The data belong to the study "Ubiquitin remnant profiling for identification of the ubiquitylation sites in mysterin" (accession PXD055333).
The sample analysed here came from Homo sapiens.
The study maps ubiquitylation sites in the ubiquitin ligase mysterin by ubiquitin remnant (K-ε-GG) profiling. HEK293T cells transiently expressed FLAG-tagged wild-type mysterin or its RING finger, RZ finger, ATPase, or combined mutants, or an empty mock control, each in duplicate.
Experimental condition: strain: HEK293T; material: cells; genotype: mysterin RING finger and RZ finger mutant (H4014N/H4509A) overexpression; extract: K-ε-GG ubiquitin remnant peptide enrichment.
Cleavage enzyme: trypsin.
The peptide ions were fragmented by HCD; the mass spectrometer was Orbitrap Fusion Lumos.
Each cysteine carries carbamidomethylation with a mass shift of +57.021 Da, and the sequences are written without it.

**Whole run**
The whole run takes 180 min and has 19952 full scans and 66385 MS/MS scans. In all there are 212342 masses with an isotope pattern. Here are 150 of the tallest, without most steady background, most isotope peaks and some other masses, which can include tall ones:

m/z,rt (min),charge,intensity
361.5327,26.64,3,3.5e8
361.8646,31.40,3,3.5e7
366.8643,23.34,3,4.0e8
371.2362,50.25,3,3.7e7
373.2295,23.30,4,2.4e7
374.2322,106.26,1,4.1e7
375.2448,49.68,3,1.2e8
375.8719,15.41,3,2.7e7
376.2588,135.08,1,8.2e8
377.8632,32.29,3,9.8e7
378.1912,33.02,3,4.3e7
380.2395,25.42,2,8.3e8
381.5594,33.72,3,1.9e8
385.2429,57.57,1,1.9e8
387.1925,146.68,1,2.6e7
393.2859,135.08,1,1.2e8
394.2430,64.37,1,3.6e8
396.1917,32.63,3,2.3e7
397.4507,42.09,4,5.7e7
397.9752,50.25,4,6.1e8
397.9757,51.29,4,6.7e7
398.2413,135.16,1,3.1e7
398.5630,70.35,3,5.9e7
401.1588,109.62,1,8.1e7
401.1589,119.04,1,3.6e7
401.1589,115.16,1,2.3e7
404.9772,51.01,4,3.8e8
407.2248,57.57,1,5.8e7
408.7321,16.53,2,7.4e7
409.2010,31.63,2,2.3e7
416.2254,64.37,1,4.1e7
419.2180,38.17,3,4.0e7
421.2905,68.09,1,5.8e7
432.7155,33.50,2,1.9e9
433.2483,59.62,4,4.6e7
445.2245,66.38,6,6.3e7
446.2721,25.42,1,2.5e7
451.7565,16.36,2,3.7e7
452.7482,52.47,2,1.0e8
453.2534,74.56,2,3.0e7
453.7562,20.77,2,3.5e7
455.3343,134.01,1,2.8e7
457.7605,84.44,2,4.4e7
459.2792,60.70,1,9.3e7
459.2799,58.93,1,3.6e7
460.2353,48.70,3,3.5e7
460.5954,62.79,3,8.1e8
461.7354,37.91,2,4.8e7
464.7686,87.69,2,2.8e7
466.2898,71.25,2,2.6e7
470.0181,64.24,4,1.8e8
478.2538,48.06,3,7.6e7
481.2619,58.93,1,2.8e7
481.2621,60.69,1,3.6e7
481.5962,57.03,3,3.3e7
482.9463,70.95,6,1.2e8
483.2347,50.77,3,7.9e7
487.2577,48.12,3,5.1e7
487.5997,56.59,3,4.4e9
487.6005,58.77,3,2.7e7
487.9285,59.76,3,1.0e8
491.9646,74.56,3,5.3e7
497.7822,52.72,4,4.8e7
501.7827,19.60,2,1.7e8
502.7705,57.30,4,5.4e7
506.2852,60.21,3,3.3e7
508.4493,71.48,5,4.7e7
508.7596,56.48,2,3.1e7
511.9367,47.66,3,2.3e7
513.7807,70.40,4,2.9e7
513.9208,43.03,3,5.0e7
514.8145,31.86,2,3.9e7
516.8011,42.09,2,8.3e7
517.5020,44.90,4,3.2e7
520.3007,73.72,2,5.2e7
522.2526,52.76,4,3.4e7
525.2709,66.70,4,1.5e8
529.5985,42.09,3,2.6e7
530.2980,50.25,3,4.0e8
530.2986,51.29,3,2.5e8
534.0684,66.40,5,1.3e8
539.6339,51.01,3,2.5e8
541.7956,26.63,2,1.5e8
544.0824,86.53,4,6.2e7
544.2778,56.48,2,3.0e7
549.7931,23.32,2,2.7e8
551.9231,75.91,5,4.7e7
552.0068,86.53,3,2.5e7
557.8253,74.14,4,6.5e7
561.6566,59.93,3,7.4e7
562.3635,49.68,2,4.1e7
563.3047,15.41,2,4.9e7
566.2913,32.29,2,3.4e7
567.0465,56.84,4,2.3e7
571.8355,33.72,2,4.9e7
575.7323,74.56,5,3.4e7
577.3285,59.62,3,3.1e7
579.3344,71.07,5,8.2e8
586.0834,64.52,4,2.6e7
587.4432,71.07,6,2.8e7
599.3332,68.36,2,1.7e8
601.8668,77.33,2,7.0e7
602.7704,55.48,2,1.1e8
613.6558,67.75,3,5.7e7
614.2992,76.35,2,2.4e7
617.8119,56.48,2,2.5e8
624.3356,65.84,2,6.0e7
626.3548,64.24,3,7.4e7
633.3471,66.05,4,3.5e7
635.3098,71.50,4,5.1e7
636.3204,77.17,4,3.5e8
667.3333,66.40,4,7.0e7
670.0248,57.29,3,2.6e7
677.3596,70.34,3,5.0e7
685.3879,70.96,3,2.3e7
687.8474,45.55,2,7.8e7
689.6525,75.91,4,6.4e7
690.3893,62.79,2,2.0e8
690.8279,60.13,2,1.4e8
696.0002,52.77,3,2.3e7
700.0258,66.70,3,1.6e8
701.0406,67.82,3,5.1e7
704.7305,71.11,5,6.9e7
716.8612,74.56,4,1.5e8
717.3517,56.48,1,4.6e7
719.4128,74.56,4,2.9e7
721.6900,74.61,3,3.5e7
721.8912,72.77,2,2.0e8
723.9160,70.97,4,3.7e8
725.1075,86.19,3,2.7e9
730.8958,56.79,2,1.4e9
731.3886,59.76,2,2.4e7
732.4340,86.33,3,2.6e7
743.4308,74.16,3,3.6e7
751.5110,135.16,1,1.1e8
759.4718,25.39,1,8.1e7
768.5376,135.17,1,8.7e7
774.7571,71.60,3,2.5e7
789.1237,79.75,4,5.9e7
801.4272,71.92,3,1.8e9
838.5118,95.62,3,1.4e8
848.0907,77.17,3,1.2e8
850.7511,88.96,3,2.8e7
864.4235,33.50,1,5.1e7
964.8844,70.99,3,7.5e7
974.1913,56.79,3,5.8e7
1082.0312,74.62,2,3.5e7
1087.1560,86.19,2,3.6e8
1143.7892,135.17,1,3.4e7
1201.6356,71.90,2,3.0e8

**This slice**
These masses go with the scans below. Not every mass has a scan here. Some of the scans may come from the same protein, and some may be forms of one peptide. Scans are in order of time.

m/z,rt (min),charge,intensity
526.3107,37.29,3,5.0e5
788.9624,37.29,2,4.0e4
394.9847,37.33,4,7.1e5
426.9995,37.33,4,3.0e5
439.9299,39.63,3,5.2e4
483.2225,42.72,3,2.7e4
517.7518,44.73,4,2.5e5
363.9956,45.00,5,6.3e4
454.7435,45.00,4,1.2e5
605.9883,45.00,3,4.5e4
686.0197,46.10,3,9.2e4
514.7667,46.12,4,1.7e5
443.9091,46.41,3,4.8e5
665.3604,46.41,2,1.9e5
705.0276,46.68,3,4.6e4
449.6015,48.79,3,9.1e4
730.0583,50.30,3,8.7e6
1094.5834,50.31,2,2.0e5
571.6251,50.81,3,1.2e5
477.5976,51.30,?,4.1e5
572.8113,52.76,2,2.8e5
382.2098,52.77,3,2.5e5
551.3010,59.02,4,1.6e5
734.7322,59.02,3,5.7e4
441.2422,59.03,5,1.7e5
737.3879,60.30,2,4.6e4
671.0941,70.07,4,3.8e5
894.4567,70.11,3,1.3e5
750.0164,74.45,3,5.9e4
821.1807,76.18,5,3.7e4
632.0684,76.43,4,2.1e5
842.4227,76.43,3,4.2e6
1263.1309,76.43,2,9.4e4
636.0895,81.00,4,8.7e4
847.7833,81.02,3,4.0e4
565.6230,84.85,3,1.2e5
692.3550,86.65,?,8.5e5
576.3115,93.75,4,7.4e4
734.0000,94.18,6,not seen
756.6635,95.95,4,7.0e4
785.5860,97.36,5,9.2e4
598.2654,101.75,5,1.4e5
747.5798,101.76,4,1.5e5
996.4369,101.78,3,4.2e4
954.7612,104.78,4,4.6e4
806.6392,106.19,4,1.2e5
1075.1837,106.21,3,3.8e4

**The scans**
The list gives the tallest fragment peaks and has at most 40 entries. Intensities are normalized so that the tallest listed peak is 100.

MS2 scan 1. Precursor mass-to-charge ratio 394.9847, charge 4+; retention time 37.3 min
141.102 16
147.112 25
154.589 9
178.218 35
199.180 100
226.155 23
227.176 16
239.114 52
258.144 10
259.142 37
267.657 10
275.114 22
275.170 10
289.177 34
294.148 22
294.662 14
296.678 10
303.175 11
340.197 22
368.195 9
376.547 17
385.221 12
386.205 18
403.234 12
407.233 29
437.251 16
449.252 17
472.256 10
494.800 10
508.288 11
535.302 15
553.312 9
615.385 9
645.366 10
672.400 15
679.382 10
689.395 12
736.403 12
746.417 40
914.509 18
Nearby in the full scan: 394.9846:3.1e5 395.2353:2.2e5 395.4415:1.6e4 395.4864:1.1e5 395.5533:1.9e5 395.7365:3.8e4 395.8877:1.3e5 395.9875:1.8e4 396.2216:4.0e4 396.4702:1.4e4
Candidate: LLPPKNPATK(gg)QQK 99%
Fragment annotation:
147.112: y1+
199.180: a2+
227.176: b2+
258.144: y2-NH3+
275.170: y2+
340.197: internal-PKN
385.221: y3-H2O+
386.205: y3-NH3+
403.234: y3+
437.251: internal-PPKN
472.256: internal-TK(gg)Q
508.288: internal-PKNPA
645.366: y4+
746.417: y5+
914.509: y7+

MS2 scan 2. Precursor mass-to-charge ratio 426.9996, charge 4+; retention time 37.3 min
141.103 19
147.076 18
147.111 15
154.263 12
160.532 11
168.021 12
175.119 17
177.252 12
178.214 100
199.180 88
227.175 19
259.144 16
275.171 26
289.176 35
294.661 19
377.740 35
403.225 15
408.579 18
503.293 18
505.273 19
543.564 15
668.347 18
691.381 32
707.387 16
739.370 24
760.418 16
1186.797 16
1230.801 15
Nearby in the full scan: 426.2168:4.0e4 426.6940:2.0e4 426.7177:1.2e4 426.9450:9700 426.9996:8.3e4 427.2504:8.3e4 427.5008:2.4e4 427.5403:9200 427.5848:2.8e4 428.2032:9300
Against scan 1, this peptide measures about 128.06 Da heavier. The peaks in common include that scan's b2+. Shifted by that mass: that scan's y1+ to 275.171 (y2+ here), y2+ to 403.225 (y3+ here).
Candidate: LLPPK(gg)NPATKQQKQ 60%; or LLPPKNPATK(gg)QQKQ 30%
These differ only in where the modification sits.
Fragment annotation (first sequence):
147.076: y1+
199.180: a2+
227.175: b2+
275.171: y2+
403.225: y3+
691.381: y11++
707.387: b12-NH3++
760.418: y6+

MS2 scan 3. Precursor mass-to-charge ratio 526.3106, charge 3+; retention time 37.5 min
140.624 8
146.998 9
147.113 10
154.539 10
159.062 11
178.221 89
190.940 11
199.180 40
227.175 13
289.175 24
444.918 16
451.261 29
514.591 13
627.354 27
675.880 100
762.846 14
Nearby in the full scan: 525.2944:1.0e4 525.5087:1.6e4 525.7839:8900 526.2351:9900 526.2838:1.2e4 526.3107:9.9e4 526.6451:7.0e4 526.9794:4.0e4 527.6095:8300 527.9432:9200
Candidate: LLPPKNPATK(gg)QQK 65%; or LLPPK(gg)NPATKQQK 20%
These differ only in where the modification sits.
Fragment annotation (first sequence):
147.113: y1+
199.180: a2+
227.175: b2+
627.354: y10++
675.880: y11++

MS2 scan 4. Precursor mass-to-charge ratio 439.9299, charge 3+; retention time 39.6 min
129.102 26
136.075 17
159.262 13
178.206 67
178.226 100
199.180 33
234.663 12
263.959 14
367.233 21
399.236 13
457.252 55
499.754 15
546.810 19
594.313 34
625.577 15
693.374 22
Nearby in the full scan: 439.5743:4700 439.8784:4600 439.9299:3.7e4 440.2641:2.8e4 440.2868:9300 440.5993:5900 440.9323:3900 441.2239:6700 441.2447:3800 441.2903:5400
Candidate: IIGVK(gg)VHPGQR 90%
Fragment annotation:
199.180: a2+
399.236: internal-GVK(gg)
457.252: y4+
594.313: y5+
693.374: y6+

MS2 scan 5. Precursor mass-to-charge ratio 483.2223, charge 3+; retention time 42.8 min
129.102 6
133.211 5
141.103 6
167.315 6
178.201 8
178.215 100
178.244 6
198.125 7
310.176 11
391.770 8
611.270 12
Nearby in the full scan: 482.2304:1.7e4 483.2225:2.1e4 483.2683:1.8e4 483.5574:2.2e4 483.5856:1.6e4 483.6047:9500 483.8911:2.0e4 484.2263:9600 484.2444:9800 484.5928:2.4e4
Candidate: MSYK(gg)AAAGEDYK 60%
Fragment annotation:
129.102: y1-H2O+
310.176: y2+
611.270: y5+

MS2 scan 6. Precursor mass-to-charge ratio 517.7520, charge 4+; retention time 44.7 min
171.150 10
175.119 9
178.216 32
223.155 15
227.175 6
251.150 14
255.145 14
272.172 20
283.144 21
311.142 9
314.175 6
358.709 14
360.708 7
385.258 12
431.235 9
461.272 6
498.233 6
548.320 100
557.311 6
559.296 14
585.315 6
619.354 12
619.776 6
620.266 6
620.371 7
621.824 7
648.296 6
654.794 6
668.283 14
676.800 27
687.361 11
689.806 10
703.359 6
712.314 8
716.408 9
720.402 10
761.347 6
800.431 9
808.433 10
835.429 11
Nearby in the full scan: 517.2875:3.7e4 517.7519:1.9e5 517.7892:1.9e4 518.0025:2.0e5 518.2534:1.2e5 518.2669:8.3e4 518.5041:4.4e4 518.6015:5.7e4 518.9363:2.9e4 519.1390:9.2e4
Candidate: HLDDDEDRK(gg)NPAYIPR 99%
Fragment annotation:
175.119: y1+
223.155: a2+
251.150: b2+
255.145: y2-NH3+
272.172: y2+
358.709: y6++
385.258: y3+
548.320: y4+
619.354: y5+
619.776: b9++
668.283: b10-NH3++
676.800: b10++
716.408: y6+

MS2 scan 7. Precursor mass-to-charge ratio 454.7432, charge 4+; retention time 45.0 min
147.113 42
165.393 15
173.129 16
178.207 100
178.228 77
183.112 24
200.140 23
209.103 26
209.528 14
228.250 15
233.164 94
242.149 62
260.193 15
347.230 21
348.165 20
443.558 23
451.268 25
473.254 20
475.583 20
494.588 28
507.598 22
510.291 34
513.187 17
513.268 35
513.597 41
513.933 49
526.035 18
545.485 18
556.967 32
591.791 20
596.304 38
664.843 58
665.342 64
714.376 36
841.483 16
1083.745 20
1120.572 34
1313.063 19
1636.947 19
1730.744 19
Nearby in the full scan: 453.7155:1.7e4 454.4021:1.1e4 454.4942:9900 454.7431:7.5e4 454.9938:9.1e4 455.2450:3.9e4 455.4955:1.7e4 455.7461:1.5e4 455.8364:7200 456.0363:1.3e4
Candidate: FLQVHASSGHK(gg)YSLK 99%
Fragment annotation:
147.113: y1+
233.164: a2+
260.193: y2+
347.230: y3+
443.558: y11+++
510.291: y4+
556.967: y14+++
596.304: y10++
664.843: y11++
665.342: y11++ iso1
714.376: y12++
1120.572: y9+

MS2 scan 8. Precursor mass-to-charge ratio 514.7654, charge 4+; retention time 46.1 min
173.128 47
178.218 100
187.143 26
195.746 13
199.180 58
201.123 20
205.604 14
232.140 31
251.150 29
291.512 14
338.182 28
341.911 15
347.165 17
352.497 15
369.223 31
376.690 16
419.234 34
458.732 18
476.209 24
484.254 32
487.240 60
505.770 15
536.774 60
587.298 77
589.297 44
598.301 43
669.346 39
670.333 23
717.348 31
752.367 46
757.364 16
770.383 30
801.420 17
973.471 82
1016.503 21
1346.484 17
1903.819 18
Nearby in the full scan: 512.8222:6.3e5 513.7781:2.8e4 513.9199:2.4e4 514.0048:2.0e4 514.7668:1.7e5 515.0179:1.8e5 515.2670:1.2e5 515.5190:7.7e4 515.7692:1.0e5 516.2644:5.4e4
Candidate: HLSPYATLTVGDSSHK(gg)TK 90%; or HLSPYATLTVGDSSHKTK(gg) 5%
These differ only in where the modification sits.
Fragment annotation (first sequence):
173.128: internal-LS-CO
201.123: internal-LS
251.150: b2+
338.182: b3+
376.690: b7-H2O++
458.732: y7++
487.240: y8++
536.774: y9++
587.298: y10++
598.301: b5+
669.346: b6+
752.367: b7-H2O+
770.383: b7+
801.420: y6+
973.471: y8+

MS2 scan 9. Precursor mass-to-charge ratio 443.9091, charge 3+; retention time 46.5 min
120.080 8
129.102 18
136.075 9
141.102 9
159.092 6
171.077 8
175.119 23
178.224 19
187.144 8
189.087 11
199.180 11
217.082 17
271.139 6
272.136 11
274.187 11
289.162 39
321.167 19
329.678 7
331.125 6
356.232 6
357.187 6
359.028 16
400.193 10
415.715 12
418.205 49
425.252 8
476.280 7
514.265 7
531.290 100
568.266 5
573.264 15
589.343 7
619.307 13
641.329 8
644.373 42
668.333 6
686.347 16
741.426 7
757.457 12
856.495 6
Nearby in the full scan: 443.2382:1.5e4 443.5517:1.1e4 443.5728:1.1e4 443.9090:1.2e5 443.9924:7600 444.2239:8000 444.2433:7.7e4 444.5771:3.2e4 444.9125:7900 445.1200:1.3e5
Candidate: TDNK(gg)LLLENR 99%
Fragment annotation:
175.119: y1+
189.087: a2+
217.082: b2+
272.136: y2-NH3+
289.162: y2+
331.125: b3+
356.232: internal-K(gg)L
357.187: internal-NK(gg)
400.193: y3-H2O+
418.205: y3+
514.265: y4-NH3+
531.290: y4+
573.264: b4+
644.373: y5+
668.333: b5-H2O+
686.347: b5+
757.457: y6+

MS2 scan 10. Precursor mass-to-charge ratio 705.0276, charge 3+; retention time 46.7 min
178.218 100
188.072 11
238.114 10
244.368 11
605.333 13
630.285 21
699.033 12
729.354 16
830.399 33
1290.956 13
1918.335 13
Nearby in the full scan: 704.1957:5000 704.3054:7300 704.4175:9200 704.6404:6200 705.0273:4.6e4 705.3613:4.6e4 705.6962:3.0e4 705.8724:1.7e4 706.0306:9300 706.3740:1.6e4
Candidate: GTK(gg)HLSPYATLTVGDSSHK 60%
Fragment annotation:
630.285: y6+
699.033: p-H2O+++
729.354: y7+
830.399: y8+

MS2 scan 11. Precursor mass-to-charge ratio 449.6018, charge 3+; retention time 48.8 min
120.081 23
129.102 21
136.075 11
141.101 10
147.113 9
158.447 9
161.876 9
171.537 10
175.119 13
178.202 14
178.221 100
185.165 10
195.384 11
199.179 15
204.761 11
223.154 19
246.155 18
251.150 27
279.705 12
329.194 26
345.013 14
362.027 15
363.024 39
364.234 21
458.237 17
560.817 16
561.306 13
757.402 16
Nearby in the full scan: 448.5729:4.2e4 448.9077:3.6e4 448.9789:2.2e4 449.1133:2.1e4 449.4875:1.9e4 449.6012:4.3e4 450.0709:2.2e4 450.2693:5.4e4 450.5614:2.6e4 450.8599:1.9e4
Candidate: ILHLLGK(gg)EGPR 99%
Fragment annotation:
175.119: y1+
199.179: a2+
329.194: y3+
364.234: b3+
458.237: y4+
560.817: y9++
757.402: y6+

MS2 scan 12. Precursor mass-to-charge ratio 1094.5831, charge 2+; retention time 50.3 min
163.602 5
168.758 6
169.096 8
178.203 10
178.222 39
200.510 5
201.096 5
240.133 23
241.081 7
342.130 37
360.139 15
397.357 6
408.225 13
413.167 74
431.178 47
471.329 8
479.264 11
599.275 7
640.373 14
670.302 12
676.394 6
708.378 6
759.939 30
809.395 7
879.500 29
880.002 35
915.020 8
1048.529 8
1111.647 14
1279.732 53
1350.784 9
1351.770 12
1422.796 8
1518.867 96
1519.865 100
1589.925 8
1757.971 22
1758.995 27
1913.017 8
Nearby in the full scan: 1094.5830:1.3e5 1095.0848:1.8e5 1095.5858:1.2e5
Candidate: (ac)-SETAPAAPAAPAPAEK(gg)TPVKK 85%
Fragment annotation:
169.096: internal-AP
240.133: internal-APA
241.081: b2-H2O+
342.130: b3-H2O+
360.139: b3+
408.225: internal-PAAPA
413.167: b4-H2O+
431.178: b4+
471.329: y4+
479.264: internal-PAAPAA
599.275: b6+
640.373: y11++
670.302: b7+
759.939: y14++
879.500: y17++
880.002: y17++ iso1
915.020: y18++
1111.647: y9+
1279.732: y11+
1350.784: y12+
1518.867: y14+
1519.865: y14+ iso1
1589.925: y15+
1757.971: y17+
1913.017: y19-NH3+

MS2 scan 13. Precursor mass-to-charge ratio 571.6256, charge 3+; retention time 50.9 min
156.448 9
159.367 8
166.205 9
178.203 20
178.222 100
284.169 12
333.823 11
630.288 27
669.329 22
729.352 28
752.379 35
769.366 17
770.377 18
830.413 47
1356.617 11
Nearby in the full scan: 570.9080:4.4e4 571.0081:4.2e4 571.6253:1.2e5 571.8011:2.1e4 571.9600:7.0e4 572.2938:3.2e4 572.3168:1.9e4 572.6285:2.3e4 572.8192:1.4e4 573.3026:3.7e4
Relative to scan 8, the neutral mass is about 343.18 Da lighter. The peaks in common include scan 8's b6+ and b7+. Moved by the same mass: scan 8's y8+ to 630.288 (y6+ here).
Candidate: HLSPYATLTVGDSSHK 90%
Fragment annotation:
284.169: y2+
630.288: y6+
669.329: b6+
729.352: y7+
752.379: b7-H2O+
770.377: b7+
830.413: y8+

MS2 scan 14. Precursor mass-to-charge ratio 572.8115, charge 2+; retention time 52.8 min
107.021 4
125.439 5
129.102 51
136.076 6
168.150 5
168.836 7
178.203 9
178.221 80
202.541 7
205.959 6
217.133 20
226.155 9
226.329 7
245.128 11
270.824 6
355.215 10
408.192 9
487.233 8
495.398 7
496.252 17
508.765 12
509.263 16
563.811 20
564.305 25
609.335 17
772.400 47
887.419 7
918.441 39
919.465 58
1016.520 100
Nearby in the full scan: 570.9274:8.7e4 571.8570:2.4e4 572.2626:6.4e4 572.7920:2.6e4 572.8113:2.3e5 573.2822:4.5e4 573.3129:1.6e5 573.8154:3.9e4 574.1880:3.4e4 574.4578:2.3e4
Candidate: KPFYLYTGR 99%
Fragment annotation:
136.076: imm Y
217.133: internal-PF-CO
226.155: b2+
245.128: internal-PF
355.215: b3-H2O+
408.192: internal-PFY
496.252: y4+
508.765: y8++
563.811: p-H2O++
609.335: y5+
772.400: y6+
919.465: y7+
1016.520: y8+

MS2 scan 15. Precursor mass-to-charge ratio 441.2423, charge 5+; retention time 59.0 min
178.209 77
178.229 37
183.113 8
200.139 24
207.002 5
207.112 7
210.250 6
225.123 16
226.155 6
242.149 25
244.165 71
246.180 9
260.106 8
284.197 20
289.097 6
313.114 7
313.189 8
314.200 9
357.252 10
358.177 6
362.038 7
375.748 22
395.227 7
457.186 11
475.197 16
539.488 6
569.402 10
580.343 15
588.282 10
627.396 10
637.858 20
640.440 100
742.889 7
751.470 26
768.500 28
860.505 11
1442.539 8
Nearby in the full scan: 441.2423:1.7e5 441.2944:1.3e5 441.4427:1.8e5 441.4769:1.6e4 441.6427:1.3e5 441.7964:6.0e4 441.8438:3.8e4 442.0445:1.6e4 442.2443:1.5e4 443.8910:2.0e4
Candidate: VCQSLINLDGK(gg)LHQHVVK 90%
Fragment annotation:
246.180: y2+
260.106: b2+
457.186: b4-H2O+
475.197: b4+
580.343: y9++
588.282: b5+
637.858: y10++
742.889: y12-NH3++
860.505: y7+

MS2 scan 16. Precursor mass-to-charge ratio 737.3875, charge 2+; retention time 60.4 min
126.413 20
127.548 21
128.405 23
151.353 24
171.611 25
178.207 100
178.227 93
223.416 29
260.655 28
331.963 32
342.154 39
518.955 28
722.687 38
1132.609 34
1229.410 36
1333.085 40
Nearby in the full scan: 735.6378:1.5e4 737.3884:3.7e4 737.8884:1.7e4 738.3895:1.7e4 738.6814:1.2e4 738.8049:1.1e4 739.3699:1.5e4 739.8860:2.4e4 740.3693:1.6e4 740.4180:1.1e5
Candidate: GHFYMHAGSLLLK 60%
Fragment annotation:
342.154: b3+
1132.609: y10+

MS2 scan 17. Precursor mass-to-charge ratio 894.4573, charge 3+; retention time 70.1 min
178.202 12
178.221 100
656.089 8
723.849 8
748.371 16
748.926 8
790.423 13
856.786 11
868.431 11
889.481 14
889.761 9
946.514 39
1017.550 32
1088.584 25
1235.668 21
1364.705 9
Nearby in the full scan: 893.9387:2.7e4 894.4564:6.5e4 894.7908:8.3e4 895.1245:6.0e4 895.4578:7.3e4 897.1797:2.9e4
Candidate: RTGASFQK(gg)AQQEFAAGVFSNPAVR 90%
Fragment annotation:
723.849: b12++
748.371: b7+
790.423: y7+
868.431: b15++
889.481: y8+
946.514: y9+
1017.550: y10+
1088.584: y11+
1235.668: y12+
1364.705: y13+

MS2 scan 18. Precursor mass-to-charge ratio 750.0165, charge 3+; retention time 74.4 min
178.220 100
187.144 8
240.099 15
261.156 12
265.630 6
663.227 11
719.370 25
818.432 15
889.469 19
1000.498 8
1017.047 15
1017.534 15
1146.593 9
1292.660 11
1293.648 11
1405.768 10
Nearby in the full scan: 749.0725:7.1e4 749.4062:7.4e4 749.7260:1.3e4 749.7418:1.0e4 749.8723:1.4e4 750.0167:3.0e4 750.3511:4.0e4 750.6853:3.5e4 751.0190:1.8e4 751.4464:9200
Candidate: EQFCDYLFQQAVK(gg)TDNK 90%
Fragment annotation:
240.099: b2-H2O+
261.156: y2+
719.370: y5+
818.432: y6+
889.469: y7+
1000.498: y8-NH3+
1017.534: y8+
1292.660: y10+

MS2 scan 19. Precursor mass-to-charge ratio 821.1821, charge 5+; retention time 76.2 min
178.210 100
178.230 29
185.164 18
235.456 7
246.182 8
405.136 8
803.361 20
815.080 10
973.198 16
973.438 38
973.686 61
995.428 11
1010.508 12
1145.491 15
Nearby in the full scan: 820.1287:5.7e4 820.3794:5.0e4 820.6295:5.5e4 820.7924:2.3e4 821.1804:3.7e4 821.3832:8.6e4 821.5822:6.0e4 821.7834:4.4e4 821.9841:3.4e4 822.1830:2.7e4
Candidate: VIPDFVCQGGDITK(gg)HDGTGGQSIYGDKFEDENFDVK 50%; or VIPDFVCQGGDITKHDGTGGQSIYGDK(gg)FEDENFDVK 10%
These differ only in where the modification sits.
Fragment annotation (first sequence):
185.164: a2+
246.182: y2+
803.361: y13++
995.428: y8+

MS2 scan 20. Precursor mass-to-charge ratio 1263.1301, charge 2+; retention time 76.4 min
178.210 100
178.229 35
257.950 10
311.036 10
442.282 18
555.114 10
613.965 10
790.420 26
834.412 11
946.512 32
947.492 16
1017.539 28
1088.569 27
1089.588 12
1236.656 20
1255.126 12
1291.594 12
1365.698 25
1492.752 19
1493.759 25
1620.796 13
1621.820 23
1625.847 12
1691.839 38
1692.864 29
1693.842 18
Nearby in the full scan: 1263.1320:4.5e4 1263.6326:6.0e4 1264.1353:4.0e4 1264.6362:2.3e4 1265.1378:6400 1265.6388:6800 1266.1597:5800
Relative to scan 17, this peptide measures about 156.10 Da lighter. Shared peaks include scan 17's y7+, y9+, y10+ and y11+.
Candidate: TGASFQK(gg)AQQEFAAGVFSNPAVR 90%
Fragment annotation:
442.282: y4+
790.420: y7+
834.412: b7+
946.512: y9+
1017.539: y10+
1088.569: y11+
1492.752: y14+
1493.759: y14+ iso1
1620.796: y15+
1691.839: y16+

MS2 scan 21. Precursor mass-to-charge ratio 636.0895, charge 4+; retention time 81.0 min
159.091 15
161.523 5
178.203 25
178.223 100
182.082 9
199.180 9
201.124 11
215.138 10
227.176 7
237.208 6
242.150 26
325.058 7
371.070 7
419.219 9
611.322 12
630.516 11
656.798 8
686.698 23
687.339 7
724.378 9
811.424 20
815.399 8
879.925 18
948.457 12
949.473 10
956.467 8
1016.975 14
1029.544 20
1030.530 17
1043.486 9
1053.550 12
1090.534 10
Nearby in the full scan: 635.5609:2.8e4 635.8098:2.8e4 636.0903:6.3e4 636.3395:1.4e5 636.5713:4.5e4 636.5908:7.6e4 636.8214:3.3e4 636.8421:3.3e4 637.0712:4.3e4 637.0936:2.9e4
Candidate: AGLLEPEVFHLNPAK(gg)SDTITFK 90%
Fragment annotation:
242.150: b3+
611.322: y10++
686.698: y17+++
724.378: y6+
811.424: y7+
1029.544: y17++
1053.550: y8+

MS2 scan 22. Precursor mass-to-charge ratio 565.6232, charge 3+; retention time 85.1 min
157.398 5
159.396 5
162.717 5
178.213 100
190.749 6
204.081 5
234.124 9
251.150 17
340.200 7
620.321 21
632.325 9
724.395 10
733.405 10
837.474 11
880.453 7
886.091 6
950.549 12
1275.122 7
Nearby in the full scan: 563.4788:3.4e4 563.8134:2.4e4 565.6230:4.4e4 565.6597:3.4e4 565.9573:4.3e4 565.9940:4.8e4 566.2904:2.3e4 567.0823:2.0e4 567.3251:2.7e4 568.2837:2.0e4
Candidate: KHSVMMTFLSNMLR 60%
Fragment annotation:
620.321: y5+
733.405: y6+
880.453: y7+

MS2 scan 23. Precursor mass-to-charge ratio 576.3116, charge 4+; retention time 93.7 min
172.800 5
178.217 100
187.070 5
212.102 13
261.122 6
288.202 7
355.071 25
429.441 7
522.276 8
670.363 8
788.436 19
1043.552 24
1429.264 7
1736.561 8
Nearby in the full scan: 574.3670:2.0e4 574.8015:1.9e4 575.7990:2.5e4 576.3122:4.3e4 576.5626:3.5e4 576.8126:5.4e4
Candidate: FK(gg)LGLDFPNLPYLIDGTHK 60%
Fragment annotation:
522.276: y9++
670.363: y6+
788.436: b6+
1043.552: y9+

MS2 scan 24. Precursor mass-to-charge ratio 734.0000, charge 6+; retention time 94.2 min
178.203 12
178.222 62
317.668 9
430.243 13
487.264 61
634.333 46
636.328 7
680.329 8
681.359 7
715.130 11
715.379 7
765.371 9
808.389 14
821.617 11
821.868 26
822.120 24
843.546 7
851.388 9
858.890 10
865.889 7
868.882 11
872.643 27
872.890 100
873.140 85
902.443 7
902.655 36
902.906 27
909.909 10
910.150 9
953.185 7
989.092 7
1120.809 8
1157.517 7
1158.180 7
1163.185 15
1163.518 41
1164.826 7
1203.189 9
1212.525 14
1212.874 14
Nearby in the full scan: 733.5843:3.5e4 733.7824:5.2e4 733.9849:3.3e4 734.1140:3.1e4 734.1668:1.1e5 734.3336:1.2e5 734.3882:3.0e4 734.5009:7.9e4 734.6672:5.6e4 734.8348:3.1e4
Candidate: KQYDTYGEEGLKDGHQSSHGDIFSHFFGDFGFMFGGTPR 60%
Fragment annotation:
317.668: y6++
430.243: y4+
487.264: y5+
634.333: y6+
765.371: y7+
851.388: y15-H2O++
1163.185: b31+++
1163.518: b31+++ iso1

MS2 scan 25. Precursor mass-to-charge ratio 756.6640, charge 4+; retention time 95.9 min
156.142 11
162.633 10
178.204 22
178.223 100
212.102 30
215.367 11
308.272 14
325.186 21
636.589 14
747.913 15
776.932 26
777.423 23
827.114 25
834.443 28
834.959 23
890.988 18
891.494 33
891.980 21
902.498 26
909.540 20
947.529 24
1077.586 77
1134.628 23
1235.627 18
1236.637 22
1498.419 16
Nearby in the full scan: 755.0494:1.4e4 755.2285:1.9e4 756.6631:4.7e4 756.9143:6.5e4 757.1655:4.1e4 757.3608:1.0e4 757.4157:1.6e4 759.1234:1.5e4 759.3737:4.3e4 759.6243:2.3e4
Candidate: LGLDFPNLPYLIDGTHK(gg)ITQSNAILR 60%
Fragment annotation:
325.186: internal-PNL
776.932: y13++
834.443: y14++
890.988: y15++
891.494: y15++ iso1
902.498: y8+
947.529: y16++
1077.586: y18++

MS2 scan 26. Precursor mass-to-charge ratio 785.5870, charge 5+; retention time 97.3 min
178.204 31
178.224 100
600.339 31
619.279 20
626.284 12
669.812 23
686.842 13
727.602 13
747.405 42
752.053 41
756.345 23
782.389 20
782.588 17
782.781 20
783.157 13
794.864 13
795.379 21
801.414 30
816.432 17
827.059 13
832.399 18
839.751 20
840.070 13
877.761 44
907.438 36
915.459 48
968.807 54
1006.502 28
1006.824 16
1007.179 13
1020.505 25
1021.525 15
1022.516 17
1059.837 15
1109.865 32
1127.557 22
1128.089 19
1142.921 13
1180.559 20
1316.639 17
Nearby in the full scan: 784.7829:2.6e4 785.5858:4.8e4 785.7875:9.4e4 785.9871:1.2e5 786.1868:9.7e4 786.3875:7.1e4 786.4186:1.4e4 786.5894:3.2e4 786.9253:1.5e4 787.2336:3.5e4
Candidate: KVDSAVFCLCLDDFPIKDLVHLSHNMLHGDGTNR 90%
Fragment annotation:
600.339: b6+
619.279: y6+
626.284: y11++
669.812: y12++
747.405: b7+
752.053: y20+++
756.345: y7+
794.864: y14++
877.761: y23+++
907.438: b8+
915.459: y24+++
968.807: y25+++
1006.502: y26+++
1020.505: b9+
1022.516: y18++
1059.837: y27+++
1127.557: y20++
1180.559: b10+

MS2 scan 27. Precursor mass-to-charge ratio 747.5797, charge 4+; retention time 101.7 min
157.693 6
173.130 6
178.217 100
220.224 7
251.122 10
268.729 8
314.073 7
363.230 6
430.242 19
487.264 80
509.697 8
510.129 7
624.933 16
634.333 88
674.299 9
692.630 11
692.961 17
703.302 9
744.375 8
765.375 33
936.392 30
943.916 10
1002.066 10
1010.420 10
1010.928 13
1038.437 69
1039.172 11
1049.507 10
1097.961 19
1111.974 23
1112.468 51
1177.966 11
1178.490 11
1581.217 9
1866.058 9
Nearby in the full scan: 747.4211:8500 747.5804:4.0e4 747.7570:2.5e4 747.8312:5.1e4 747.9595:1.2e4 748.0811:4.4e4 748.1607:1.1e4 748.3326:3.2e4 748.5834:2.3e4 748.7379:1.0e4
Candidate: DGHQSSHGDIFSHFFGDFGFMFGGTPR 90%
Fragment annotation:
430.242: y4+
487.264: y5+
634.333: y6+
692.630: b19+++
692.961: b19+++ iso1
703.302: b13++
765.375: y7+
936.392: b17++
1038.437: b19++
1111.974: b20++
1112.468: b20++ iso1

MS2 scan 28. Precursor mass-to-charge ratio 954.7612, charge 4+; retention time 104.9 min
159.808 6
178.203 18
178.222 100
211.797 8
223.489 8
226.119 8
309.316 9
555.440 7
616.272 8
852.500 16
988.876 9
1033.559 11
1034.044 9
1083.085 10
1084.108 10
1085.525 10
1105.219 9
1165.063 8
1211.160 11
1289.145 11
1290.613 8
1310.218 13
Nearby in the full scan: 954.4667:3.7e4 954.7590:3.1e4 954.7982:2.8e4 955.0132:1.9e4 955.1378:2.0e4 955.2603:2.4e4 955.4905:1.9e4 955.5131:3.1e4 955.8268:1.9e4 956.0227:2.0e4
Candidate: EALAQCVLAEIPQQVVGYFNTYK(gg)LLPPKNPATK isolated at M+1 60%
Fragment annotation:
852.500: y8+
1033.559: y17++
1083.085: y18++
1085.525: b10+

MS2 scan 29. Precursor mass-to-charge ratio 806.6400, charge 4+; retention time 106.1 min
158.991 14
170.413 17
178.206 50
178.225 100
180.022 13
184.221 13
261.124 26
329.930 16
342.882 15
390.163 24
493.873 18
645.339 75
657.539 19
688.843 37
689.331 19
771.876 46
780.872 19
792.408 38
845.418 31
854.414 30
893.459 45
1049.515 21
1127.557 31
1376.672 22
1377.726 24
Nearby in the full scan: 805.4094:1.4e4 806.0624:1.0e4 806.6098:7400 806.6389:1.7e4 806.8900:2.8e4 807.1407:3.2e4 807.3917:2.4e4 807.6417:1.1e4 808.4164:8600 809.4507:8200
Candidate: LNVFHWHLVDDPSFPYESFTFPELMR 90%
Fragment annotation:
261.124: internal-PY
645.339: y5+
688.843: b11++
771.876: b13-H2O++
780.872: b13++
792.408: y6+
845.418: b14-H2O++
854.414: b14++
893.459: y7+
1127.557: y9+
1376.672: b11+

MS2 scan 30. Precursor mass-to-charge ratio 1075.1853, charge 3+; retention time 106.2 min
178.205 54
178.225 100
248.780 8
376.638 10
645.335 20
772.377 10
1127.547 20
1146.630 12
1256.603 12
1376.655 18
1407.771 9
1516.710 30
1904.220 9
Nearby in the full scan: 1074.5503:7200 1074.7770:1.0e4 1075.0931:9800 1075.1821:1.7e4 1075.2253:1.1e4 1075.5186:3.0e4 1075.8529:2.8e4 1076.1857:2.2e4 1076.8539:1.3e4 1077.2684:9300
Same neutral mass as scan 29, at another charge and at about the same time. The peaks in common include that scan's b11+, y5+ and y9+.
Candidate: LNVFHWHLVDDPSFPYESFTFPELMR 60%
Fragment annotation:
645.335: y5+
772.377: b13-NH3++
1127.547: y9+
1146.630: b9+
1256.603: y10+
1376.655: b11+
1516.710: y12+

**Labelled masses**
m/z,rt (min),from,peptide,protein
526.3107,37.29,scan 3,LLPPKNPATK(gg)QQK (site uncertain),CPNE3
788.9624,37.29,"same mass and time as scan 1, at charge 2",LLPPKNPATK(gg)QQK,CPNE3
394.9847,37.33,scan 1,LLPPKNPATK(gg)QQK,CPNE3
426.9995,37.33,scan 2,LLPPK(gg)NPATKQQKQ (site uncertain),CPNE3
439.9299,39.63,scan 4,IIGVK(gg)VHPGQR,ESYT1
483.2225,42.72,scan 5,MSYK(gg)AAAGEDYK (uncertain),"WARS1, if the peptide is right"
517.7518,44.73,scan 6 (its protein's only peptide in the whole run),HLDDDEDRK(gg)NPAYIPR,CASC3 (rests on one peptide)
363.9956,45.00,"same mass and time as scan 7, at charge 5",FLQVHASSGHK(gg)YSLK,PELO
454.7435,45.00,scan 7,FLQVHASSGHK(gg)YSLK,PELO
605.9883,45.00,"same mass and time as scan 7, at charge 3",FLQVHASSGHK(gg)YSLK,PELO
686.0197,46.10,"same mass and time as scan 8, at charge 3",HLSPYATLTVGDSSHK(gg)TK (site uncertain),ESYT1
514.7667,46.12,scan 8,HLSPYATLTVGDSSHK(gg)TK (site uncertain),ESYT1
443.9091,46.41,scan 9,TDNK(gg)LLLENR,PELO
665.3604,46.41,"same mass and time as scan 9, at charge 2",TDNK(gg)LLLENR,PELO
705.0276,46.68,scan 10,GTK(gg)HLSPYATLTVGDSSHK (uncertain),"ESYT1, if the peptide is right"
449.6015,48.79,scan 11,ILHLLGK(gg)EGPR,COPG2
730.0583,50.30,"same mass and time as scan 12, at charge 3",(ac)-SETAPAAPAAPAPAEK(gg)TPVKK,H1-4
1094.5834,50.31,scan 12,(ac)-SETAPAAPAAPAPAEK(gg)TPVKK,H1-4
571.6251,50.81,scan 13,HLSPYATLTVGDSSHK,ESYT1
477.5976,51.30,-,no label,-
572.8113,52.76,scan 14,KPFYLYTGR,WARS1
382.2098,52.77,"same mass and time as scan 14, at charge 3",KPFYLYTGR,WARS1
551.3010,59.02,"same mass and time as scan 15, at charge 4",VCQSLINLDGK(gg)LHQHVVK,PIP4P2
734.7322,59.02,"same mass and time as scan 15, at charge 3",VCQSLINLDGK(gg)LHQHVVK,PIP4P2
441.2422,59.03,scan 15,VCQSLINLDGK(gg)LHQHVVK,PIP4P2
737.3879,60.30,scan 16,GHFYMHAGSLLLK (uncertain),"RANBP2 (or a close relative), if the peptide is right"
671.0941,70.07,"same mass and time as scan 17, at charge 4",RTGASFQK(gg)AQQEFAAGVFSNPAVR,SCAMP3
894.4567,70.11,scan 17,RTGASFQK(gg)AQQEFAAGVFSNPAVR,SCAMP3
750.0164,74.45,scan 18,EQFCDYLFQQAVK(gg)TDNK,PELO
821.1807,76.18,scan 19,VIPDFVCQGGDITK(gg)HDGTGGQSIYGDKFEDENFDVK (uncertain),"RANBP2, if the peptide is right"
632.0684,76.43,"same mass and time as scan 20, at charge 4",TGASFQK(gg)AQQEFAAGVFSNPAVR,SCAMP3
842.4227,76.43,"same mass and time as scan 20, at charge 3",TGASFQK(gg)AQQEFAAGVFSNPAVR,SCAMP3
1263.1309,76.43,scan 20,TGASFQK(gg)AQQEFAAGVFSNPAVR,SCAMP3
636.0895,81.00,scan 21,AGLLEPEVFHLNPAK(gg)SDTITFK,CPT2
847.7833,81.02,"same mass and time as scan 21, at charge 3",AGLLEPEVFHLNPAK(gg)SDTITFK,CPT2
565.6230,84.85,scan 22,KHSVMMTFLSNMLR (uncertain),"COPG2, if the peptide is right"
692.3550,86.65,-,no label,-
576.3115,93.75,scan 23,FK(gg)LGLDFPNLPYLIDGTHK (uncertain),"GSTM2, if the peptide is right"
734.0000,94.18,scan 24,KQYDTYGEEGLKDGHQSSHGDIFSHFFGDFGFMFGGTPR (uncertain),"DNAJB11, if the peptide is right"
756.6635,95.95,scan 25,LGLDFPNLPYLIDGTHK(gg)ITQSNAILR (uncertain),"GSTM2, if the peptide is right"
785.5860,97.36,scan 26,KVDSAVFCLCLDDFPIKDLVHLSHNMLHGDGTNR,CPT2
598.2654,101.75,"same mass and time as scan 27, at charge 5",DGHQSSHGDIFSHFFGDFGFMFGGTPR,DNAJB11
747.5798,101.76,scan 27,DGHQSSHGDIFSHFFGDFGFMFGGTPR,DNAJB11
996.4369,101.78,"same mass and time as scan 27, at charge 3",DGHQSSHGDIFSHFFGDFGFMFGGTPR,DNAJB11
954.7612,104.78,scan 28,EALAQCVLAEIPQQVVGYFNTYK(gg)LLPPKNPATK isolated at M+1 (uncertain),"CPNE3, if the peptide is right"
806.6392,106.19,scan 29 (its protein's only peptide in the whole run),LNVFHWHLVDDPSFPYESFTFPELMR,HEXA (rests on one peptide)
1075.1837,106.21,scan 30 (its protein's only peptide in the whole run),LNVFHWHLVDDPSFPYESFTFPELMR (uncertain),"HEXA, if the peptide is right (rests on one peptide)"

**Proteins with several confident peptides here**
- Scans 1, 2 and 3: 2 peptides of Copine-3 (CPNE3, O75131). These scans cover residues 524-537 of its 537 residues. Scan 28 may belong here too.
- Scans 4, 8 and 13: 3 peptides of Extended synaptotagmin-1 (ESYT1, Q9BSJ8). These scans cover residues 193-203 and 818-835 of its 1104 residues. Scan 10 may belong here too.
- Scans 7, 9 and 18: 3 peptides of Protein pelota homolog (PELO, Q9BRX2). These scans cover residues 215-237 and 240-254 of its 385 residues.
- Scans 17 and 20: 2 peptides of Secretory carrier-associated membrane protein 3 (SCAMP3, O14828). These scans cover residues 306-329 of its 347 residues.
- Scans 21 and 26: 2 peptides of Carnitine O-palmitoyltransferase 2, mitochondrial (CPT2, P23786). These scans cover residues 168-189 and 317-350 of its 658 residues.